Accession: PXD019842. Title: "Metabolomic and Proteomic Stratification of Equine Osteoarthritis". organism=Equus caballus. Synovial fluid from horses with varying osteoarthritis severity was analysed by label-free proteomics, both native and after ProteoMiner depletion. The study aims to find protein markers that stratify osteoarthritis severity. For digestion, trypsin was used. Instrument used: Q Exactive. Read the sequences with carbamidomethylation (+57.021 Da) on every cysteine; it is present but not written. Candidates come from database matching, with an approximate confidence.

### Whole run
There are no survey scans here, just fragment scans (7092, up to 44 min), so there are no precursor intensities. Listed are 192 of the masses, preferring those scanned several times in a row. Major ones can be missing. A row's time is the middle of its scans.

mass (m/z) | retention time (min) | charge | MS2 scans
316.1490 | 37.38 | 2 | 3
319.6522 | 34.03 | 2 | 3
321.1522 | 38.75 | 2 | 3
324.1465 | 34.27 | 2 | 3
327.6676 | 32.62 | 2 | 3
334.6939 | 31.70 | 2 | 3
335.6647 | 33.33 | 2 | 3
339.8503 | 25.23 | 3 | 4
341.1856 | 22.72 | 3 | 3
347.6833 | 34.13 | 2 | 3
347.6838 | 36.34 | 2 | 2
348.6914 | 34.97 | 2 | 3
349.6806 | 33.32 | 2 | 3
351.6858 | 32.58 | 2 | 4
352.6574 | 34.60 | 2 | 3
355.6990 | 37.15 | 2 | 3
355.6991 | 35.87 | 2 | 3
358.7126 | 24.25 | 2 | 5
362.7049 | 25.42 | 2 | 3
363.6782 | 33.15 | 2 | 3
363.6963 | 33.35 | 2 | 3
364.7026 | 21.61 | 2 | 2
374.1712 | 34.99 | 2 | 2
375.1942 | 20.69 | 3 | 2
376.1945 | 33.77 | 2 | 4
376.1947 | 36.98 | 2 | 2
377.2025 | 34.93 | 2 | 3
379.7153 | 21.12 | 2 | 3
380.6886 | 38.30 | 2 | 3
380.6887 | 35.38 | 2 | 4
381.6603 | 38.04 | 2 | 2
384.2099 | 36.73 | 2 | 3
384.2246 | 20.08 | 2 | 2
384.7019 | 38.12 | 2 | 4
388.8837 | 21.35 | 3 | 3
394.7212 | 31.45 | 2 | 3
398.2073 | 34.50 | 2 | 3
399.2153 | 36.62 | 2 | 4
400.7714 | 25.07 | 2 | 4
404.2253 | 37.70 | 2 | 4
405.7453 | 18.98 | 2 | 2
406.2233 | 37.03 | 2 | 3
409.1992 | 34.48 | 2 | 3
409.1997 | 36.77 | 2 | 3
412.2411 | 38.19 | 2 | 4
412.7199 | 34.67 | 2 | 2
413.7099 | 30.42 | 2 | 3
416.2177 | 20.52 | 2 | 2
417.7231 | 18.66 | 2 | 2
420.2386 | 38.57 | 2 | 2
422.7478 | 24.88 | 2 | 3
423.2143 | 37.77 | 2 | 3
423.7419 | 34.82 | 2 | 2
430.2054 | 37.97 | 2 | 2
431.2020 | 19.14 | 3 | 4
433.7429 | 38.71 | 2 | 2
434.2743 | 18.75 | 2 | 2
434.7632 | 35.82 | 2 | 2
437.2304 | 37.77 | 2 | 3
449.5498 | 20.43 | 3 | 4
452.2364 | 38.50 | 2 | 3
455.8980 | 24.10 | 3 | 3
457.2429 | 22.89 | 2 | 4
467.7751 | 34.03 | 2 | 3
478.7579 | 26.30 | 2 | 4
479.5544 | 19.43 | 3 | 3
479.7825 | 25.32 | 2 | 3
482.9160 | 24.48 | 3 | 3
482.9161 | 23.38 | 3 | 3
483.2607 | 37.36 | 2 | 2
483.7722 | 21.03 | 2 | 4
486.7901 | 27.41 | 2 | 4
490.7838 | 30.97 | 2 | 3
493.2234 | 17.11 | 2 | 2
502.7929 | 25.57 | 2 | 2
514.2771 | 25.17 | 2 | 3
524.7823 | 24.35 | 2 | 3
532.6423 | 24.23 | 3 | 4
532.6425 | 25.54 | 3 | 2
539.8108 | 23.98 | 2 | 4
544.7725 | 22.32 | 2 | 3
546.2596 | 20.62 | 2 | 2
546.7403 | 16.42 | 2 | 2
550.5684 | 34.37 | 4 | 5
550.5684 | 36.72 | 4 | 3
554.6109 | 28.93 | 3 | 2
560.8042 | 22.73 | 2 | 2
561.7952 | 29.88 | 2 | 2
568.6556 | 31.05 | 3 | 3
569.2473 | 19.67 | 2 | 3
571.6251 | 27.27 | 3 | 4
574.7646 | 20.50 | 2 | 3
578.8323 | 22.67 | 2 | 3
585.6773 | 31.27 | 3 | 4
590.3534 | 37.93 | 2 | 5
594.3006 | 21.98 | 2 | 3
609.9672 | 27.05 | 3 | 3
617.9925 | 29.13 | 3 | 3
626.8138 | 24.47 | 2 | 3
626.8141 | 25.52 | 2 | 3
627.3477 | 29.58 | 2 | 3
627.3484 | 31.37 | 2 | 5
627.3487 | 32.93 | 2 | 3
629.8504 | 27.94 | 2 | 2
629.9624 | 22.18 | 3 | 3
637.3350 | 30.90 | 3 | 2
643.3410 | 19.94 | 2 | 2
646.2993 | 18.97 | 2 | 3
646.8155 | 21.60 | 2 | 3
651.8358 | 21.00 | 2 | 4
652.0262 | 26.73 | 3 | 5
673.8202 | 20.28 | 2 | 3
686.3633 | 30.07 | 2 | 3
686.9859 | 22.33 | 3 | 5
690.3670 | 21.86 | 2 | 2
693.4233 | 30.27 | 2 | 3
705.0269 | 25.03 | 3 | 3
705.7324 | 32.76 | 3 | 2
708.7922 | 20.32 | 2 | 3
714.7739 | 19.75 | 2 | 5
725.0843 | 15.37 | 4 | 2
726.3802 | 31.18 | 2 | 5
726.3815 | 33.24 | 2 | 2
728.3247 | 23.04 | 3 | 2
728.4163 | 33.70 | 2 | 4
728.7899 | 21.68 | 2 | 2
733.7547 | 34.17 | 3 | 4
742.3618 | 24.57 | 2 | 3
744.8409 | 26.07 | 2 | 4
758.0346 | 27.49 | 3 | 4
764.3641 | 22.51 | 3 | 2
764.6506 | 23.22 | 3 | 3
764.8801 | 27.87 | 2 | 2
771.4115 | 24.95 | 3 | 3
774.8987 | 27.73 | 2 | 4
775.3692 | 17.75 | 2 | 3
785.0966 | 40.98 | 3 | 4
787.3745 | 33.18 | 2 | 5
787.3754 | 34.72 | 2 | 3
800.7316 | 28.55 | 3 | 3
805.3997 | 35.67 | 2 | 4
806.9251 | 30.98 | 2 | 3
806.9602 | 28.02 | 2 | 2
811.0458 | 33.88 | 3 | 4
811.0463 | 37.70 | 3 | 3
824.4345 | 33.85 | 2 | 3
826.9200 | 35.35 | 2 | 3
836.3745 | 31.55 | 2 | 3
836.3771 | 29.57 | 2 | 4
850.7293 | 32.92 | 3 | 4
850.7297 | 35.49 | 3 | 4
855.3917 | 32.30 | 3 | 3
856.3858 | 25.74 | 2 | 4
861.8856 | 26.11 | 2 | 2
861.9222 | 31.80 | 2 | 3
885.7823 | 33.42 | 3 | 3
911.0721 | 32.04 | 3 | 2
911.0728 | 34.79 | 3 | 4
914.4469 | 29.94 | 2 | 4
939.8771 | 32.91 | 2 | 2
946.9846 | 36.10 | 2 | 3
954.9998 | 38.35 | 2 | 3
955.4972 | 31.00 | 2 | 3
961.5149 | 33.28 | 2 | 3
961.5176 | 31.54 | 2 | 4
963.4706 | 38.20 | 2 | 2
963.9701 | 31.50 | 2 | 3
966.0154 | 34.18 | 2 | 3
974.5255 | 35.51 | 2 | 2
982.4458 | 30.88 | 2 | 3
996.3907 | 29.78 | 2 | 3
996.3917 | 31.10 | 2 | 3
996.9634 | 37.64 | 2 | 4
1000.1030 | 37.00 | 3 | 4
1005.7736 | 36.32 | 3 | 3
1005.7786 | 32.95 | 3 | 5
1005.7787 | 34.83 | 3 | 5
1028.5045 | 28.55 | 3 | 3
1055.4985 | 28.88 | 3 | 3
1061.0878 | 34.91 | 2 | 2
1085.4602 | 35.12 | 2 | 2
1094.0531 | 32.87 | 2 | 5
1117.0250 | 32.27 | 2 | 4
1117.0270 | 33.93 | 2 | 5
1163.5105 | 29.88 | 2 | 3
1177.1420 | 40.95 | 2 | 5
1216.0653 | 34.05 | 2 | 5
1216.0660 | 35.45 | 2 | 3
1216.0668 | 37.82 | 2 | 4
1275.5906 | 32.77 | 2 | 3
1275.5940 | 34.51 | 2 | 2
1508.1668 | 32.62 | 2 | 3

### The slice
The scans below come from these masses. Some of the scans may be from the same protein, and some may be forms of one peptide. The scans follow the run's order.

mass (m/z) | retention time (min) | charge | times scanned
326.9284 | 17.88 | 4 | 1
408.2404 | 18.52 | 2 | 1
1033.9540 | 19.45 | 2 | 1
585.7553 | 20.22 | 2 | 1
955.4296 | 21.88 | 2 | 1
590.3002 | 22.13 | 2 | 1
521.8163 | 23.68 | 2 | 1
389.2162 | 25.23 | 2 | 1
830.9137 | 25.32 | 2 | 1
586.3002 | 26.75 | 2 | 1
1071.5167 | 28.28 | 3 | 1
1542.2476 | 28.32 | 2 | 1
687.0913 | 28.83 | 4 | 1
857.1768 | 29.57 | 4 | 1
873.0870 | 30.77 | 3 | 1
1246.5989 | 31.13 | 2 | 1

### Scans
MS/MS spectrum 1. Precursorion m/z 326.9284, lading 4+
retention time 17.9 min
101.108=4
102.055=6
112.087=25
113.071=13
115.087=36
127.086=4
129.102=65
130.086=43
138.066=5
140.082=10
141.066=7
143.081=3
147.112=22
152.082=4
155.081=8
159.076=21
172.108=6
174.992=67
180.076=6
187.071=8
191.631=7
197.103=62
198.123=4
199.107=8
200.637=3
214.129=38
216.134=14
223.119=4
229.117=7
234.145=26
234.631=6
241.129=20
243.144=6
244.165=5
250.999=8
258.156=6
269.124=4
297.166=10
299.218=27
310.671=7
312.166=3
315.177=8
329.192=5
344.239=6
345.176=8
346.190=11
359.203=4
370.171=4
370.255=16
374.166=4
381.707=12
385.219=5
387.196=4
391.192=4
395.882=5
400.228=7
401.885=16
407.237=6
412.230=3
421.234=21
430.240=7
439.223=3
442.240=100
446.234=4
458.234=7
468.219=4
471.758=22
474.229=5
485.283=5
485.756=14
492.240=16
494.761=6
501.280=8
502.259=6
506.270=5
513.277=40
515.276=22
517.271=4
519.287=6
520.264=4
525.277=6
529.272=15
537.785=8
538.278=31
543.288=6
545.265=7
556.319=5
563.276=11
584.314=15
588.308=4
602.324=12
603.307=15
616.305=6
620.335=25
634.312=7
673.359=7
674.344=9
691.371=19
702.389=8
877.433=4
Potential peptides:
#1 TGRIDAATRESK: 0.99
Source protein: Fibrinogen gamma chain (FGG, F6W2Y1)
What each peak is: 147.11 is y1, 234.15 is y2, 519.29 is y4, 620.34 is y5, 310.67 is y5++, 691.37 is y6, 346.19 is y6++, 381.71 is y7++, 877.43 is y8, 439.22 is y8++, 602.32 is y11++, 401.89 is y11+++, 159.08 is b2, 315.18 is b3, 543.29 is b5, 471.76 is b9++, 129.10 is y1-H2O, 130.09 is y1-NH3, 216.13 is y2-H2O, 345.18 is y3-H2O, 501.28 is y4-H2O, 502.26 is y4-NH3, 603.31 is y5-NH3, 673.36 is y6-H2O, 674.34 is y6-NH3, 141.07 is b2-H2O, 297.17 is b3-H2O, 525.28 is b5-H2O, 329.19 is internal-ATR, 385.22 is internal-RID, 387.20 is internal-TRE, 400.23 is internal-AATR, 442.24 is internal-GRID, 458.23 is internal-ATRE, 474.23 is internal-TRES, 101.11 is imm K, 102.06 is imm E, 112.09 is imm R-NH3

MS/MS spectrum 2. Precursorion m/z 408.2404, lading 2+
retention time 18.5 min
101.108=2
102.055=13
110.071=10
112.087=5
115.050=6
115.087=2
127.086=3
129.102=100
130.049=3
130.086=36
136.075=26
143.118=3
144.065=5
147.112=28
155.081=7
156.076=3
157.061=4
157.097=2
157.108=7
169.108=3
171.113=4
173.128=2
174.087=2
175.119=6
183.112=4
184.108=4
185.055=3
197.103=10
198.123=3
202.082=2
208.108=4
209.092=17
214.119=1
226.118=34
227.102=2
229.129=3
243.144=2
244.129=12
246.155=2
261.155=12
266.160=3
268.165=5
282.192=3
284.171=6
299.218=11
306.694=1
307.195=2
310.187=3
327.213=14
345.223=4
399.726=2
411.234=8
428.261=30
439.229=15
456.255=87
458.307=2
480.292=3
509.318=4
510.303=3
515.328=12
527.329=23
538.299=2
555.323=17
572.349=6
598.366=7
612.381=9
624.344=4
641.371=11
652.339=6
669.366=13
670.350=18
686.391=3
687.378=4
Potential peptides:
#1 RGLEVNK: 0.60
What each peak is: 147.11 is y1, 261.16 is y2, 327.21 is b3, 456.26 is b4, 555.32 is b5, 669.37 is b6, 129.10 is y1-H2O, 130.09 is y1-NH3, 243.14 is y2-H2O, 244.13 is y2-NH3, 197.10 is b2-NH3, 310.19 is b3-NH3, 439.23 is b4-NH3, 538.30 is b5-NH3, 652.34 is b6-NH3, 299.22 is a3, 428.26 is a4, 527.33 is a5, 641.37 is a6, 399.73 is precursor-NH3++, 101.11 is imm K, 102.06 is imm E, 112.09 is imm R-NH3

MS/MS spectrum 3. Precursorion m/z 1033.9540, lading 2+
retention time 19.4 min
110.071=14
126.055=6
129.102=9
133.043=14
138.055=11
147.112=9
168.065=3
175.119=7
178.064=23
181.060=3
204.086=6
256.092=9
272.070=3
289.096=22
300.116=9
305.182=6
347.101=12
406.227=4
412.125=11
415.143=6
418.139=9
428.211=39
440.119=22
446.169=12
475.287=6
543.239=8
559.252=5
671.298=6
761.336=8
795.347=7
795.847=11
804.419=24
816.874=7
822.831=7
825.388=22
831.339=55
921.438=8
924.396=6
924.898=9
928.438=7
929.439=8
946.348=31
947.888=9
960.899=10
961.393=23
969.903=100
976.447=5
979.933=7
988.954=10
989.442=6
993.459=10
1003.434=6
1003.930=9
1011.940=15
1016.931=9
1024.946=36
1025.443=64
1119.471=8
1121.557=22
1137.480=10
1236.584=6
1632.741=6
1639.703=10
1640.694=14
Potential peptides:
#1 CQEPCRDTVHIQDTTGK plus a sodium ion in place of a proton (+21.982 Da), site not determined: 0.90
Source protein: Fibrinogen gamma chain (FGG, F6W2Y1)
What each peak is: 147.11 is y1, 305.18 is y3, 406.23 is y4, 543.24 is y5, 671.30 is y6, 921.44 is y8, 1121.56 is y10, 1236.58 is y11, 825.39 is y14++, 289.10 is b2, 418.14 is b3, 946.35 is b7, 960.90 is b16++, 129.10 is y1-H2O, 1632.74 is y14-NH3, 816.87 is y14-NH3++, 272.07 is b2-NH3, 822.83 is b13-NH3++, 133.04 is a1, 1024.95 is precursor-H2O++, 1025.44 is precursor-NH3++, 110.07 is imm H, 961.39 is b16++ 13C

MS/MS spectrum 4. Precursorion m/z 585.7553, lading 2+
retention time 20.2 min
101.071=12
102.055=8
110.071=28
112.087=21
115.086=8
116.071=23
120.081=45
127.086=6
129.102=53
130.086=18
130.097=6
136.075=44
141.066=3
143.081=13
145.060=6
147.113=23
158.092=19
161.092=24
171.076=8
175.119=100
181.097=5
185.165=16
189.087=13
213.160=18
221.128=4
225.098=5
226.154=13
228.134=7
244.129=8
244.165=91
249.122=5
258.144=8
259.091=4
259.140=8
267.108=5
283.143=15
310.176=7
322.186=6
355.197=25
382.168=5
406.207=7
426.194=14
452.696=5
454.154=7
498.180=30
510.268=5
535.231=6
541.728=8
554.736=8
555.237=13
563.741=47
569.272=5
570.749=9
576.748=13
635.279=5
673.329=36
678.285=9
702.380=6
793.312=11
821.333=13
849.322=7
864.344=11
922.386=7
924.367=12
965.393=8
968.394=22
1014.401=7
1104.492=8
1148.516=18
Potential peptides:
#1 TSTADYSTFR, carrying a sodium ion in place of a proton (+21.982 Da) at an undetermined site: 0.90
Source protein: Fibrinogen gamma chain (FGG, F6W2Y1)
What each peak is: 175.12 is y1, 322.19 is y2, 510.27 is y4, 673.33 is y5, 535.23 is y9++, 189.09 is b2, 498.18 is b5, 849.32 is b8, 158.09 is y1-NH3, 406.21 is y3-NH3, 793.31 is y6-NH3, 864.34 is y7-NH3, 965.39 is y8-NH3, 171.08 is b2-H2O, 161.09 is a2, 576.75 is precursor-H2O++, 112.09 is imm R-NH3, 120.08 is imm F, 136.08 is imm Y

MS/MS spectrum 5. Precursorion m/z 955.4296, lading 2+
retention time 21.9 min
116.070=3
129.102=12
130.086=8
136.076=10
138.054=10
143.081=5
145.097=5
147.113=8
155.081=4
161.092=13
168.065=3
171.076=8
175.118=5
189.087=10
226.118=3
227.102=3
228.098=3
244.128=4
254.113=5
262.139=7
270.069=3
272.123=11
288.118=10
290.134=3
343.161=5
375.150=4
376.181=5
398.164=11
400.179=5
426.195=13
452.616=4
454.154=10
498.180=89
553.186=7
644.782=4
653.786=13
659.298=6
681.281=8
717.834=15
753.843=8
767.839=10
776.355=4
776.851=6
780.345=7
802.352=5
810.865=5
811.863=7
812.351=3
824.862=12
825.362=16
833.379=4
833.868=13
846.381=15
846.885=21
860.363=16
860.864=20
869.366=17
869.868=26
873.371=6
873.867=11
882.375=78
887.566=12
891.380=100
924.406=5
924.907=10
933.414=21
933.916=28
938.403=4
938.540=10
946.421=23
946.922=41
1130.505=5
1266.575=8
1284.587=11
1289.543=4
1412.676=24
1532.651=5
Potential peptides:
#1 TSTADYSTFRVGPENDK with a sodium ion in place of a proton (+21.982 Da) (unlocalised): 0.40
Source protein: Fibrinogen gamma chain (FGG, F6W2Y1), if the peptide is right
What each peak is: 147.11 is y1, 262.14 is y2, 376.18 is y3, 659.30 is y6, 1412.68 is y12, 810.87 is y14++, 189.09 is b2, 290.13 is b3, 498.18 is b5, 767.84 is b14++, 824.86 is b15++, 882.38 is b16++, 129.10 is y1-H2O, 130.09 is y1-NH3, 244.13 is y2-H2O, 1532.65 is y13-NH3, 802.35 is y14-NH3++, 171.08 is b2-H2O, 272.12 is b3-H2O, 343.16 is b4-H2O, 873.37 is b16-H2O++, 873.87 is b16-NH3++, 161.09 is a2, 946.42 is precursor-H2O++, 946.92 is precursor-NH3++, 155.08 is internal-GP, 227.10 is internal-PE, 398.16 is internal-GPEN, 136.08 is imm Y, 825.36 is b15++ 13C

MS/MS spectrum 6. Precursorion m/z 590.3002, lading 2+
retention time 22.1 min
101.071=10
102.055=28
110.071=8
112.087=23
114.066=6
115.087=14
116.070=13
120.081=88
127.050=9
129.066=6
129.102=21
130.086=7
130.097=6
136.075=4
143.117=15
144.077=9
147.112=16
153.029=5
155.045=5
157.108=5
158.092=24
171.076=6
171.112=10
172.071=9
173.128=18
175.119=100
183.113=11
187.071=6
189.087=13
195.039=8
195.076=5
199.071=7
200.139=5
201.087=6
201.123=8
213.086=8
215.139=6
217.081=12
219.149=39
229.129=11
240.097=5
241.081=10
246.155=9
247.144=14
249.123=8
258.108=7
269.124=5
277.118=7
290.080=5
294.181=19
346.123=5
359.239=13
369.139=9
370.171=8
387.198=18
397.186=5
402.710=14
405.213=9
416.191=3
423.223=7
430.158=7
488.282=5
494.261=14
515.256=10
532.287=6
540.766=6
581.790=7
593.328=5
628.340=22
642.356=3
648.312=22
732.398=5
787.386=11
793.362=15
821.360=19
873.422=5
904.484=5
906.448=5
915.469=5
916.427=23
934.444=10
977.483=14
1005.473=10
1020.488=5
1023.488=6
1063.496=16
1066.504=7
Potential peptides:
#1 VFERCELAR: 0.99
Source protein: lysozyme (LYZ, F7CU94)
What each peak is: 175.12 is y1, 246.16 is y2, 359.24 is y3, 488.28 is y4, 648.31 is y5, 402.71 is y6++, 540.77 is y8++, 247.14 is b2, 532.29 is b4, 821.36 is b6, 934.44 is b7, 1005.47 is b8, 157.11 is y1-H2O, 158.09 is y1-NH3, 229.13 is y2-NH3, 787.39 is y6-NH3, 1063.50 is y8-NH3, 515.26 is b4-NH3, 916.43 is b7-H2O, 219.15 is a2, 793.36 is a6, 906.45 is a7, 977.48 is a8, 581.79 is precursor-NH3++, 249.12 is internal-FE-CO, 277.12 is internal-FE, 290.08 is internal-CE, 102.06 is imm E, 112.09 is imm R-NH3, 120.08 is imm F

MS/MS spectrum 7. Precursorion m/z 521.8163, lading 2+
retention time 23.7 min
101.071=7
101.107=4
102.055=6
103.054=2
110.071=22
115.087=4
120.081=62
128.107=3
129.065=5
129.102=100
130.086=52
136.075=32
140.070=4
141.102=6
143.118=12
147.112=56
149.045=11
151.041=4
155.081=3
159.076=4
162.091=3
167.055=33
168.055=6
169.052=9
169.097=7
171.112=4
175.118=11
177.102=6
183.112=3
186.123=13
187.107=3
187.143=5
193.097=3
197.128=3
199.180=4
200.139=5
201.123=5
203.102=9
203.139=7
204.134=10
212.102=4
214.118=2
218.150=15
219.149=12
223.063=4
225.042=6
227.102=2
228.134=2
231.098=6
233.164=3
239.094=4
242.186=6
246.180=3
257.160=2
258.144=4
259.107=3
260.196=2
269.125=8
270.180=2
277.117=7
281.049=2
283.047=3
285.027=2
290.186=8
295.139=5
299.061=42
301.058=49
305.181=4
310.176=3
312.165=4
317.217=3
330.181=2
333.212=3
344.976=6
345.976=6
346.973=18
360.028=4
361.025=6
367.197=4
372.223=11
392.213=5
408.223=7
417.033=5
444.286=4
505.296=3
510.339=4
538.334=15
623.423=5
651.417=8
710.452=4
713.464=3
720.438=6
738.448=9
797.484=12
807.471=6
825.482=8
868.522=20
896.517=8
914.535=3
Potential peptides:
#1 [+26.0157]-ERILLSSAK: 0.50
Source protein: Albumin (ALB, P35747), if the peptide is right
What each peak is: 147.11 is y1, 218.15 is y2, 305.18 is y3, 392.21 is y4, 505.30 is y5, 444.29 is y8++, 312.17 is b2, 538.33 is b4, 651.42 is b5, 738.45 is b6, 825.48 is b7, 896.52 is b8, 129.10 is y1-H2O, 130.09 is y1-NH3, 200.14 is y2-H2O, 201.12 is y2-NH3, 295.14 is b2-NH3, 408.22 is b3-NH3, 720.44 is b6-H2O, 807.47 is b7-H2O, 510.34 is a4, 623.42 is a5, 710.45 is a6, 797.48 is a7, 868.52 is a8, 101.11 is imm K, 102.06 is imm E

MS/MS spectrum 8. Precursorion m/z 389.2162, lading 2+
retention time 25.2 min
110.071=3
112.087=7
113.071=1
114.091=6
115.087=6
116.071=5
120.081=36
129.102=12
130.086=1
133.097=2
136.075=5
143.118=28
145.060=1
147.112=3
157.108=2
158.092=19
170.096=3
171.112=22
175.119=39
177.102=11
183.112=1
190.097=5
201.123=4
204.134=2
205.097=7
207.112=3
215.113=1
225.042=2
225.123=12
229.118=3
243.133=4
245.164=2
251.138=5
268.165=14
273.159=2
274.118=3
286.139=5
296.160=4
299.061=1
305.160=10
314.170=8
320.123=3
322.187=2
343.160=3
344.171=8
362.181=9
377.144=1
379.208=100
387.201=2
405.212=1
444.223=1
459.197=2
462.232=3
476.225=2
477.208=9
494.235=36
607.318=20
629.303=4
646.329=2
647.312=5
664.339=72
Potential peptides:
#1 LGLDGFR: 0.99
Source protein: lysozyme (LYZ, F7CU94)
What each peak is: 175.12 is y1, 322.19 is y2, 379.21 is y3, 494.24 is y4, 607.32 is y5, 664.34 is y6, 171.11 is b2, 157.11 is y1-H2O, 158.09 is y1-NH3, 305.16 is y2-NH3, 362.18 is y3-NH3, 476.23 is y4-H2O, 477.21 is y4-NH3, 646.33 is y6-H2O, 647.31 is y6-NH3, 143.12 is a2, 177.10 is internal-GF-CO, 201.12 is internal-LD-CO, 205.10 is internal-GF, 229.12 is internal-LD, 286.14 is internal-GLD, 320.12 is internal-DGF, 343.16 is internal-GLDG, 112.09 is imm R-NH3, 120.08 is imm F

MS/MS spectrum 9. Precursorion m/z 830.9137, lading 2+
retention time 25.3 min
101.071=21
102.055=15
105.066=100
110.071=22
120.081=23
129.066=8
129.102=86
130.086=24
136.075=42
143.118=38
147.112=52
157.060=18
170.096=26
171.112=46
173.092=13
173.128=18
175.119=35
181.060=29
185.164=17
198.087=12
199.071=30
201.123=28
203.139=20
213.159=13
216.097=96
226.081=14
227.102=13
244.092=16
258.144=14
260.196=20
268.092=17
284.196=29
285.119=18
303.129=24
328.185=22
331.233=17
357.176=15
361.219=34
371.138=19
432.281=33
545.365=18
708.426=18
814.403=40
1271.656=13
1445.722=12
Potential peptides:
#1 SQSSSSNFQYITALK: 0.99
Source protein: Fibrinogen beta chain (FGB, F6PH38)
What each peak is: 147.11 is y1, 260.20 is y2, 331.23 is y3, 432.28 is y4, 545.37 is y5, 708.43 is y6, 1271.66 is y11, 1445.72 is y13, 216.10 is b2, 303.13 is b3, 129.10 is y1-H2O, 130.09 is y1-NH3, 198.09 is b2-H2O, 199.07 is b2-NH3, 285.12 is b3-H2O, 101.07 is imm Q, 120.08 is imm F, 136.08 is imm Y

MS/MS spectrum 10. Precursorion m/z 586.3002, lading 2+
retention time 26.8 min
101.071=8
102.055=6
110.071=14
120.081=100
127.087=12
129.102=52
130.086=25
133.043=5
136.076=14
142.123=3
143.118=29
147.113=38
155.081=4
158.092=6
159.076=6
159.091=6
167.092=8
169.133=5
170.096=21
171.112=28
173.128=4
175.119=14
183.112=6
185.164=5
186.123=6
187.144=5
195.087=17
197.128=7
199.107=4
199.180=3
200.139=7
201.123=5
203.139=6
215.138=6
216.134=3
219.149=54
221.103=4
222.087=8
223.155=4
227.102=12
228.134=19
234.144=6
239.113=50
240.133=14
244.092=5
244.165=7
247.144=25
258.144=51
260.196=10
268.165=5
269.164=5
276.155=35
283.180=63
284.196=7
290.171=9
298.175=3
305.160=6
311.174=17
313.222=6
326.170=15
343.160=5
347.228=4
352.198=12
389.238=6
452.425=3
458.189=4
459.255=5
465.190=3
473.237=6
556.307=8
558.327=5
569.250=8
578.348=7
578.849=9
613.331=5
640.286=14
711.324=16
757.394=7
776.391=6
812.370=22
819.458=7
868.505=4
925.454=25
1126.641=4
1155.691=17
Potential peptides:
#1 FVLTAASCFR: 0.99
Source protein: Azurocidin (AZU1, A0A3Q2HZX9)
What each peak is: 175.12 is y1, 569.25 is y4, 640.29 is y5, 711.32 is y6, 812.37 is y7, 925.45 is y8, 247.14 is b2, 158.09 is y1-NH3, 305.16 is y2-NH3, 465.19 is y3-NH3, 219.15 is a2, 120.08 is imm F, 133.04 is imm C(cam)

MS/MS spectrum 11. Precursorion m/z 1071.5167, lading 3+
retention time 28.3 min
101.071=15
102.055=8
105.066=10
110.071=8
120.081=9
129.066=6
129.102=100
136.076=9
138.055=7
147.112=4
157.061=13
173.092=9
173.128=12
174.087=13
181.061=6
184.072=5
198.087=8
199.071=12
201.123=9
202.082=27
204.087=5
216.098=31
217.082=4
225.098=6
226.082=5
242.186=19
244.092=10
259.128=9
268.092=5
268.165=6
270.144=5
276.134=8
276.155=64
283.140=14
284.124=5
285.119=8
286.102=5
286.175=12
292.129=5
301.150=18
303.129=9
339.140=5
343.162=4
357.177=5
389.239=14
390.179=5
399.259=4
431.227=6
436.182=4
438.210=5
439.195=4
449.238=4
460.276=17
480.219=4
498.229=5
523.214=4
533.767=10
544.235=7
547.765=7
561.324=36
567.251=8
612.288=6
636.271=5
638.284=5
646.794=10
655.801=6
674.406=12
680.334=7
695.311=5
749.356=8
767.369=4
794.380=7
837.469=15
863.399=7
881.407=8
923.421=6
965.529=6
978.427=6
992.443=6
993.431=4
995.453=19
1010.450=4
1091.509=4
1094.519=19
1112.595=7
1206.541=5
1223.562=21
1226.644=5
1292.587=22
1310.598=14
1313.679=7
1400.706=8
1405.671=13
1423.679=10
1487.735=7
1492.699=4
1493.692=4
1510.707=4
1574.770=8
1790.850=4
Potential peptides:
#1 NSVNELSHNVESISQSSSSNFQYITALKE: 0.99
Source protein: Fibrinogen beta chain (FGB, F6PH38)
What each peak is: 276.16 is y2, 389.24 is y3, 460.28 is y4, 561.32 is y5, 674.41 is y6, 837.47 is y7, 965.53 is y8, 1112.60 is y9, 1226.64 is y10, 1313.68 is y11, 1400.71 is y12, 1487.74 is y13, 1574.77 is y14, 202.08 is b2, 301.15 is b3, 544.24 is b5, 881.41 is b8, 995.45 is b9, 498.23 is b9++, 1094.52 is b10, 547.77 is b10++, 1223.56 is b11, 612.29 is b11++, 1310.60 is b12, 655.80 is b12++, 1423.68 is b13, 1510.71 is b14, 863.40 is b16++, 259.13 is y2-NH3, 184.07 is b2-H2O, 283.14 is b3-H2O, 284.12 is b3-NH3, 978.43 is b9-NH3, 1206.54 is b11-NH3, 1292.59 is b12-H2O, 646.79 is b12-H2O++, 1405.67 is b13-H2O, 1492.70 is b14-H2O, 1493.69 is b14-NH3, 174.09 is a2, 173.09 is internal-TA, 173.13 is internal-LS-CO, 198.09 is internal-SQ-H2O, 199.07 is internal-ES-H2O, 201.12 is internal-LS, 216.10 is internal-SQ, 217.08 is internal-ES, 225.10 is internal-SH, 226.08 is internal-NE-H2O, 242.19 is internal-LK, 244.09 is internal-NE, 268.17 is internal-ITA-H2O, 276.13 is internal-FQ, 285.12 is internal-SQS-H2O, 286.18 is internal-ITA, 292.13 is internal-QY, 303.13 is internal-SQS, 339.14 is internal-SHN, 343.16 is internal-VNE, 357.18 is internal-NEL, 390.18 is internal-NFQ, 399.26 is internal-ITAL, 436.18 is internal-SSNF, 438.21 is internal-SHNV, 439.20 is internal-FQY, 449.24 is internal-YITA, 480.22 is internal-HNVE, 101.07 is imm Q, 102.06 is imm E, 110.07 is imm H, 120.08 is imm F, 136.08 is imm Y

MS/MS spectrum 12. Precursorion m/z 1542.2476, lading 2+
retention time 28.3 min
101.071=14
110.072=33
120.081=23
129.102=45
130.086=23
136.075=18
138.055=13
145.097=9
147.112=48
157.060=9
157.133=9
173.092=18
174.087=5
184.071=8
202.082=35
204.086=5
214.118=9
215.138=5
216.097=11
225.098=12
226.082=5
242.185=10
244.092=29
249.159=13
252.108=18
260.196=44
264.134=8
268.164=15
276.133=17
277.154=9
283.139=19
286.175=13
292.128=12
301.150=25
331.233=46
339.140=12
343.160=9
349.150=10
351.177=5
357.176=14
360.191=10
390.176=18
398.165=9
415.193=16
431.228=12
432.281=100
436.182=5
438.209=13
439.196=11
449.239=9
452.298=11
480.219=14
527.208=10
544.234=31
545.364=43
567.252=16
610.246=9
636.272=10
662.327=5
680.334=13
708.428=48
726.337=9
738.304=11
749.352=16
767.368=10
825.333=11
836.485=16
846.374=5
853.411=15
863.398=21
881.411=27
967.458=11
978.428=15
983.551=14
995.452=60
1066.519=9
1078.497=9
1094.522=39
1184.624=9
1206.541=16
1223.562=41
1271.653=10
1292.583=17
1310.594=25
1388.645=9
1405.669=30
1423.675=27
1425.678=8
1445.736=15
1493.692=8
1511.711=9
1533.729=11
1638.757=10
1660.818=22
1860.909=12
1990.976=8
Against scan 11, this peptide measures about 129.05 Da lighter. Recurring here: that scan's b5, b8, b9, b10, b11, b12, b13 and b16++. Shifted by that mass: scan 11's y2 to 147.11 (y1 here), y3 to 260.20 (y2 here), y4 to 331.23 (y3 here), y5 to 432.28 (y4 here), y6 to 545.36 (y5 here).
Potential peptides:
#1 NSVNELSHNVESISQSSSSNFQYITALK: 0.99
Source protein: Fibrinogen beta chain (FGB, F6PH38)
What each peak is: 147.11 is y1, 260.20 is y2, 331.23 is y3, 432.28 is y4, 545.36 is y5, 708.43 is y6, 836.49 is y7, 983.55 is y8, 1184.62 is y10, 1271.65 is y11, 1445.74 is y13, 1660.82 is y15, 202.08 is b2, 301.15 is b3, 415.19 is b4, 544.23 is b5, 881.41 is b8, 995.45 is b9, 1094.52 is b10, 1223.56 is b11, 1310.59 is b12, 1423.68 is b13, 1638.76 is b15, 863.40 is b16++, 129.10 is y1-H2O, 130.09 is y1-NH3, 242.19 is y2-H2O, 184.07 is b2-H2O, 283.14 is b3-H2O, 398.17 is b4-NH3, 527.21 is b5-NH3, 726.34 is b7-H2O, 978.43 is b9-NH3, 1206.54 is b11-NH3, 1292.58 is b12-H2O, 1405.67 is b13-H2O, 1493.69 is b14-NH3, 174.09 is a2, 853.41 is a8, 967.46 is a9, 1066.52 is a10, 1533.73 is precursor-NH3++, 145.10 is internal-TA-CO, 173.09 is internal-TA, 214.12 is internal-VN, 215.14 is internal-IT, 216.10 is internal-SQ, 225.10 is internal-SH, 226.08 is internal-NE-H2O, 244.09 is internal-NE, 249.16 is internal-YI-CO, 252.11 is internal-HN, 264.13 is internal-QY-CO, 268.16 is internal-ITA-H2O, 276.13 is internal-FQ, 277.15 is internal-YI, 286.18 is internal-ITA, 292.13 is internal-QY, 339.14 is internal-SHN, 343.16 is internal-VNE, 349.15 is internal-SNF, 351.18 is internal-HNV, 357.18 is internal-NEL, 390.18 is internal-NFQ, 436.18 is internal-SSNF, 438.21 is internal-SHNV, 439.20 is internal-FQY, 449.24 is internal-YITA, 480.22 is internal-HNVE, 101.07 is imm Q, 110.07 is imm H, 120.08 is imm F, 136.08 is imm Y

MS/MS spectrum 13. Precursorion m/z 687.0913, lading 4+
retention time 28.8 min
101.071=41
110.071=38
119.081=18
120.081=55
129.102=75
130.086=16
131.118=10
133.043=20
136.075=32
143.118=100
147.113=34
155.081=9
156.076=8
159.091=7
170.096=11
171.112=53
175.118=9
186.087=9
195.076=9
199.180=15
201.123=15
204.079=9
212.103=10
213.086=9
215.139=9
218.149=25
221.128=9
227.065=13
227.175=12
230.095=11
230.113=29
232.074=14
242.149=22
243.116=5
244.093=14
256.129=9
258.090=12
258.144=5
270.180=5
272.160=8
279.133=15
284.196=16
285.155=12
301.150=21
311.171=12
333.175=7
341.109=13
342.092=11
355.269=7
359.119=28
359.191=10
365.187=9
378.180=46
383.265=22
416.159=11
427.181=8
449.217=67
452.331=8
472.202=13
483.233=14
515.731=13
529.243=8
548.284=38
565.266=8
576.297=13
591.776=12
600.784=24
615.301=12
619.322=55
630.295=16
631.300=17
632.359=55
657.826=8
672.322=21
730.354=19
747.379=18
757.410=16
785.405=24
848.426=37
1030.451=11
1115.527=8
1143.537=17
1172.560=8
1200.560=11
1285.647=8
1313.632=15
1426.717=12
Potential peptides:
#1 AVNACRIPCSALLQDDITQAVACAK: 0.99
Source protein: lysozyme (LYZ, F7CU94)
What each peak is: 147.11 is y1, 218.15 is y2, 378.18 is y3, 449.22 is y4, 548.28 is y5, 619.32 is y6, 747.38 is y7, 848.43 is y8, 171.11 is b2, 285.16 is b3, 672.32 is b6, 785.41 is b7, 565.27 is b10++, 1200.56 is b11, 600.78 is b11++, 1313.63 is b12, 1426.72 is b13, 129.10 is y1-H2O, 130.09 is y1-NH3, 201.12 is y2-NH3, 730.35 is y7-NH3, 591.78 is b11-H2O++, 143.12 is a2, 757.41 is a7, 1172.56 is a11, 1285.65 is a12, 242.15 is internal-AVA, 272.16 is internal-SAL, 301.15 is internal-TQA, 359.12 is internal-QDD, 416.16 is internal-PCSA, 472.20 is internal-LQDD, 529.24 is internal-PCSAL, 101.07 is imm Q, 133.04 is imm C(cam)

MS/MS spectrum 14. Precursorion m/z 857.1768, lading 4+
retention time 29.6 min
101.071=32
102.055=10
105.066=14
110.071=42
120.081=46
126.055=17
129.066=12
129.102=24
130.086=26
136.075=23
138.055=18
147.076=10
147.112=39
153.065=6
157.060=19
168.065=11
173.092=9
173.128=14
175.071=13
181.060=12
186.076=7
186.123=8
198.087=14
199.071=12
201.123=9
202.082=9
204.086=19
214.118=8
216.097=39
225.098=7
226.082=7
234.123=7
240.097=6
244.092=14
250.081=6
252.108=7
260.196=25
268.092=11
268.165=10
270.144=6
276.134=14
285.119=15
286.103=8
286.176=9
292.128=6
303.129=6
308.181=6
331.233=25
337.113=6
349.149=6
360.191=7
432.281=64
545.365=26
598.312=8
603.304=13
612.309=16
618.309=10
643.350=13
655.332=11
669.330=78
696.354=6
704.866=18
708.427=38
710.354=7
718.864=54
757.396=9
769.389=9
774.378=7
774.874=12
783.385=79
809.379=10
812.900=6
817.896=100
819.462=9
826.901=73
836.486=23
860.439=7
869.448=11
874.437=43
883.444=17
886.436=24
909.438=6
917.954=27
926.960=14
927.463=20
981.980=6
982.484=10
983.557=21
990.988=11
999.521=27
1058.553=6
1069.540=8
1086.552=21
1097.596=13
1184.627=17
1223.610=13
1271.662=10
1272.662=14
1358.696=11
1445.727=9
Against scan 12, the neutral mass is about 342.20 Da heavier. Recurring here: that scan's y4, y5, y6, y7, y8, y10, y11 and y13. Moved by the same mass: scan 12's b3 to 643.35 (b6 here), b4 to 757.40 (b7 here), b5 to 886.44 (b8 here), b8 to 1223.61 (b11 here).
Potential peptides:
#1 SVRNSVNELSHNVESISQSSSSNFQYITALK: 0.99
Source protein: Fibrinogen beta chain (FGB, F6PH38)
What each peak is: 147.11 is y1, 260.20 is y2, 331.23 is y3, 432.28 is y4, 545.37 is y5, 708.43 is y6, 836.49 is y7, 983.56 is y8, 1097.60 is y9, 1184.63 is y10, 1271.66 is y11, 1358.70 is y12, 1445.73 is y13, 643.35 is b6, 757.40 is b7, 886.44 is b8, 999.52 is b9, 1086.55 is b10, 1223.61 is b11, 612.31 is b11++, 669.33 is b12++, 718.86 is b13++, 783.39 is b14++, 826.90 is b15++, 883.44 is b16++, 926.96 is b17++, 618.31 is b17+++, 990.99 is b18++, 129.10 is y1-H2O, 130.09 is y1-NH3, 819.46 is y7-NH3, 982.48 is b9-NH3, 603.30 is b11-H2O++, 710.35 is b13-NH3++, 774.38 is b14-H2O++, 774.87 is b14-NH3++, 817.90 is b15-H2O++, 874.44 is b16-H2O++, 917.95 is b17-H2O++, 981.98 is b18-H2O++, 1058.55 is a10, 147.08 is internal-SS-CO, 157.06 is internal-SS-H2O, 173.09 is internal-TA, 173.13 is internal-LS-CO, 175.07 is internal-SS, 186.12 is internal-VN-CO, 198.09 is internal-SQ-H2O, 201.12 is internal-LS, 202.08 is internal-NS, 214.12 is internal-VN, 216.10 is internal-SQ, 225.10 is internal-SH, 226.08 is internal-NE-H2O, 244.09 is internal-NE, 252.11 is internal-HN, 268.17 is internal-ITA-H2O, 276.13 is internal-FQ, 285.12 is internal-SQS-H2O, 286.18 is internal-ITA, 292.13 is internal-QY, 303.13 is internal-SQS, 349.15 is internal-SNF, 101.07 is imm Q, 102.06 is imm E, 110.07 is imm H, 120.08 is imm F, 136.08 is imm Y, 927.46 is b17++ 13C, 1272.66 is y11 13C

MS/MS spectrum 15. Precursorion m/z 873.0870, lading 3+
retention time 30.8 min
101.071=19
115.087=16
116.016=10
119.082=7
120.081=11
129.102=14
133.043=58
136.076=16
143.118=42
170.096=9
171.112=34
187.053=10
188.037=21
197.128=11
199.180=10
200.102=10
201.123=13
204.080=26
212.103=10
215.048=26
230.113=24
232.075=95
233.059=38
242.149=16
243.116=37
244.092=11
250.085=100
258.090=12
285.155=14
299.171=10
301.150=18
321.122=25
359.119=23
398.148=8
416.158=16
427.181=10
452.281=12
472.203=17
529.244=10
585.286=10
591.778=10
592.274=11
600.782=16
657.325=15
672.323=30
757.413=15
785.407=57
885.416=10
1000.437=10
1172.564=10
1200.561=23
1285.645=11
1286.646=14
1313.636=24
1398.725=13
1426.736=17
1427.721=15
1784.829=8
Against scan 13, this peptide measures about 128.10 Da lighter. Shared peaks include scan 13's b2, b3, b6, b7, b11, b11++, b12 and b13. Shifted by that mass: scan 13's y3 to 250.09 (y2 here), y4 to 321.12 (y3 here).
Potential peptides:
#1 AVNACRIPCSALLQDDITQAVACA: 0.90
Source protein: lysozyme (LYZ, F7CU94)
What each peak is: 250.09 is y2, 321.12 is y3, 171.11 is b2, 285.16 is b3, 672.32 is b6, 785.41 is b7, 1200.56 is b11, 600.78 is b11++, 1313.64 is b12, 657.33 is b12++, 1426.74 is b13, 1784.83 is b16, 232.08 is y2-H2O, 591.78 is b11-H2O++, 592.27 is b11-NH3++, 143.12 is a2, 757.41 is a7, 1172.56 is a11, 1285.65 is a12, 1398.73 is a13, 242.15 is internal-AVA, 299.17 is internal-QAV, 301.15 is internal-TQA, 359.12 is internal-QDD, 416.16 is internal-PCSA, 472.20 is internal-LQDD, 529.24 is internal-PCSAL, 101.07 is imm Q, 133.04 is imm C(cam), 1286.65 is a12 13C

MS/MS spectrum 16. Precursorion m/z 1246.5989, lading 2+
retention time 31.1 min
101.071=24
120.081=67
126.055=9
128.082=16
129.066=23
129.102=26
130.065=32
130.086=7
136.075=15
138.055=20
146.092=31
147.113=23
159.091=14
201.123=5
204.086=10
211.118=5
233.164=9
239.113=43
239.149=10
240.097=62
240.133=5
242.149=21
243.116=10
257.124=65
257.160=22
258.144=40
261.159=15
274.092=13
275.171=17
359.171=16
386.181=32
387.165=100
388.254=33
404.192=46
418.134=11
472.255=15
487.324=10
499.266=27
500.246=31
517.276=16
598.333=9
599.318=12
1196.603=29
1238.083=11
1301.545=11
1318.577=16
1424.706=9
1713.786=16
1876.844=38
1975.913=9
Potential peptides:
#1 QQFLVYCEIDATGNGWTVLQK and a sodium ion in place of a proton (+21.982 Da), position not fixed by the fragments: 0.90
Source protein: Fibrinogen gamma chain (FGG, F6W2Y1)
What each peak is: 147.11 is y1, 275.17 is y2, 388.25 is y3, 487.32 is y4, 1424.71 is y13, 1713.79 is y15, 1876.84 is y16, 1975.91 is y17, 257.12 is b2, 404.19 is b3, 517.28 is b4, 1318.58 is b10, 129.10 is y1-H2O, 130.09 is y1-NH3, 257.16 is y2-H2O, 258.14 is y2-NH3, 239.11 is b2-H2O, 240.10 is b2-NH3, 386.18 is b3-H2O, 387.17 is b3-NH3, 499.27 is b4-H2O, 500.25 is b4-NH3, 598.33 is b5-H2O, 599.32 is b5-NH3, 1301.55 is b10-NH3, 101.07 is a1, 1238.08 is precursor-NH3++, 201.12 is internal-TV, 233.16 is internal-FL-CO, 242.15 is internal-LQ, 261.16 is internal-FL, 120.08 is imm F, 136.08 is imm Y, 159.09 is imm W

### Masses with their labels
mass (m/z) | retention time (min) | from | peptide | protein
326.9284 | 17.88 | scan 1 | TGRIDAATRESK | FGG
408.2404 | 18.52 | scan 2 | RGLEVNK (uncertain) | -
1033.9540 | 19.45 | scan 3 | CQEPCRDTVHIQDTTGK, carrying a sodium ion in place of a proton (+21.982 Da) at an undetermined site | FGG
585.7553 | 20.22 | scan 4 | TSTADYSTFR with a sodium ion in place of a proton (+21.982 Da); the site is not settled | FGG
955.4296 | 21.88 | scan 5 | TSTADYSTFRVGPENDK with a sodium ion in place of a proton (+21.982 Da) (unlocalised) (only a guess) | FGG, if the peptide is right
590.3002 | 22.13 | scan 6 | VFERCELAR | LYZ
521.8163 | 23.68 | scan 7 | [+26.0157]-ERILLSSAK (uncertain) | ALB, if the peptide is right
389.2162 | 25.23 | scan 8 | LGLDGFR | LYZ
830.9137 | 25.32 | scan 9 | SQSSSSNFQYITALK | FGB
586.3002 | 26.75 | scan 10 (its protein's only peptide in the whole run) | FVLTAASCFR | AZU1 (rests on one peptide)
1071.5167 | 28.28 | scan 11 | NSVNELSHNVESISQSSSSNFQYITALKE | FGB
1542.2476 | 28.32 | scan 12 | NSVNELSHNVESISQSSSSNFQYITALK | FGB
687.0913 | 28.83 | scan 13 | AVNACRIPCSALLQDDITQAVACAK | LYZ
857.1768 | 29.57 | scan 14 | SVRNSVNELSHNVESISQSSSSNFQYITALK | FGB
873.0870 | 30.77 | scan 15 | AVNACRIPCSALLQDDITQAVACA | LYZ
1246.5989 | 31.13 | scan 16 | QQFLVYCEIDATGNGWTVLQK + a sodium ion in place of a proton (+21.982 Da) (site open) | FGG

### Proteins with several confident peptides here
- Scans 1, 3, 4 and 16: 4 peptides of Fibrinogen gamma chain (FGG, F6W2Y1). These scans cover residues 102-113, 161-177, 209-229 and 290-299 of its 444 residues. Scan 5 may belong here too.
- Scans 6, 8, 13 and 15: 4 peptides of lysozyme (LYZ, F7CU94). These scans cover residues 20-28, 33-39 and 91-115 of its 148 residues.
- Scans 9, 11, 12 and 14: 4 peptides of Fibrinogen beta chain (FGB, F6PH38). These scans cover residues 126-157 of its 495 residues.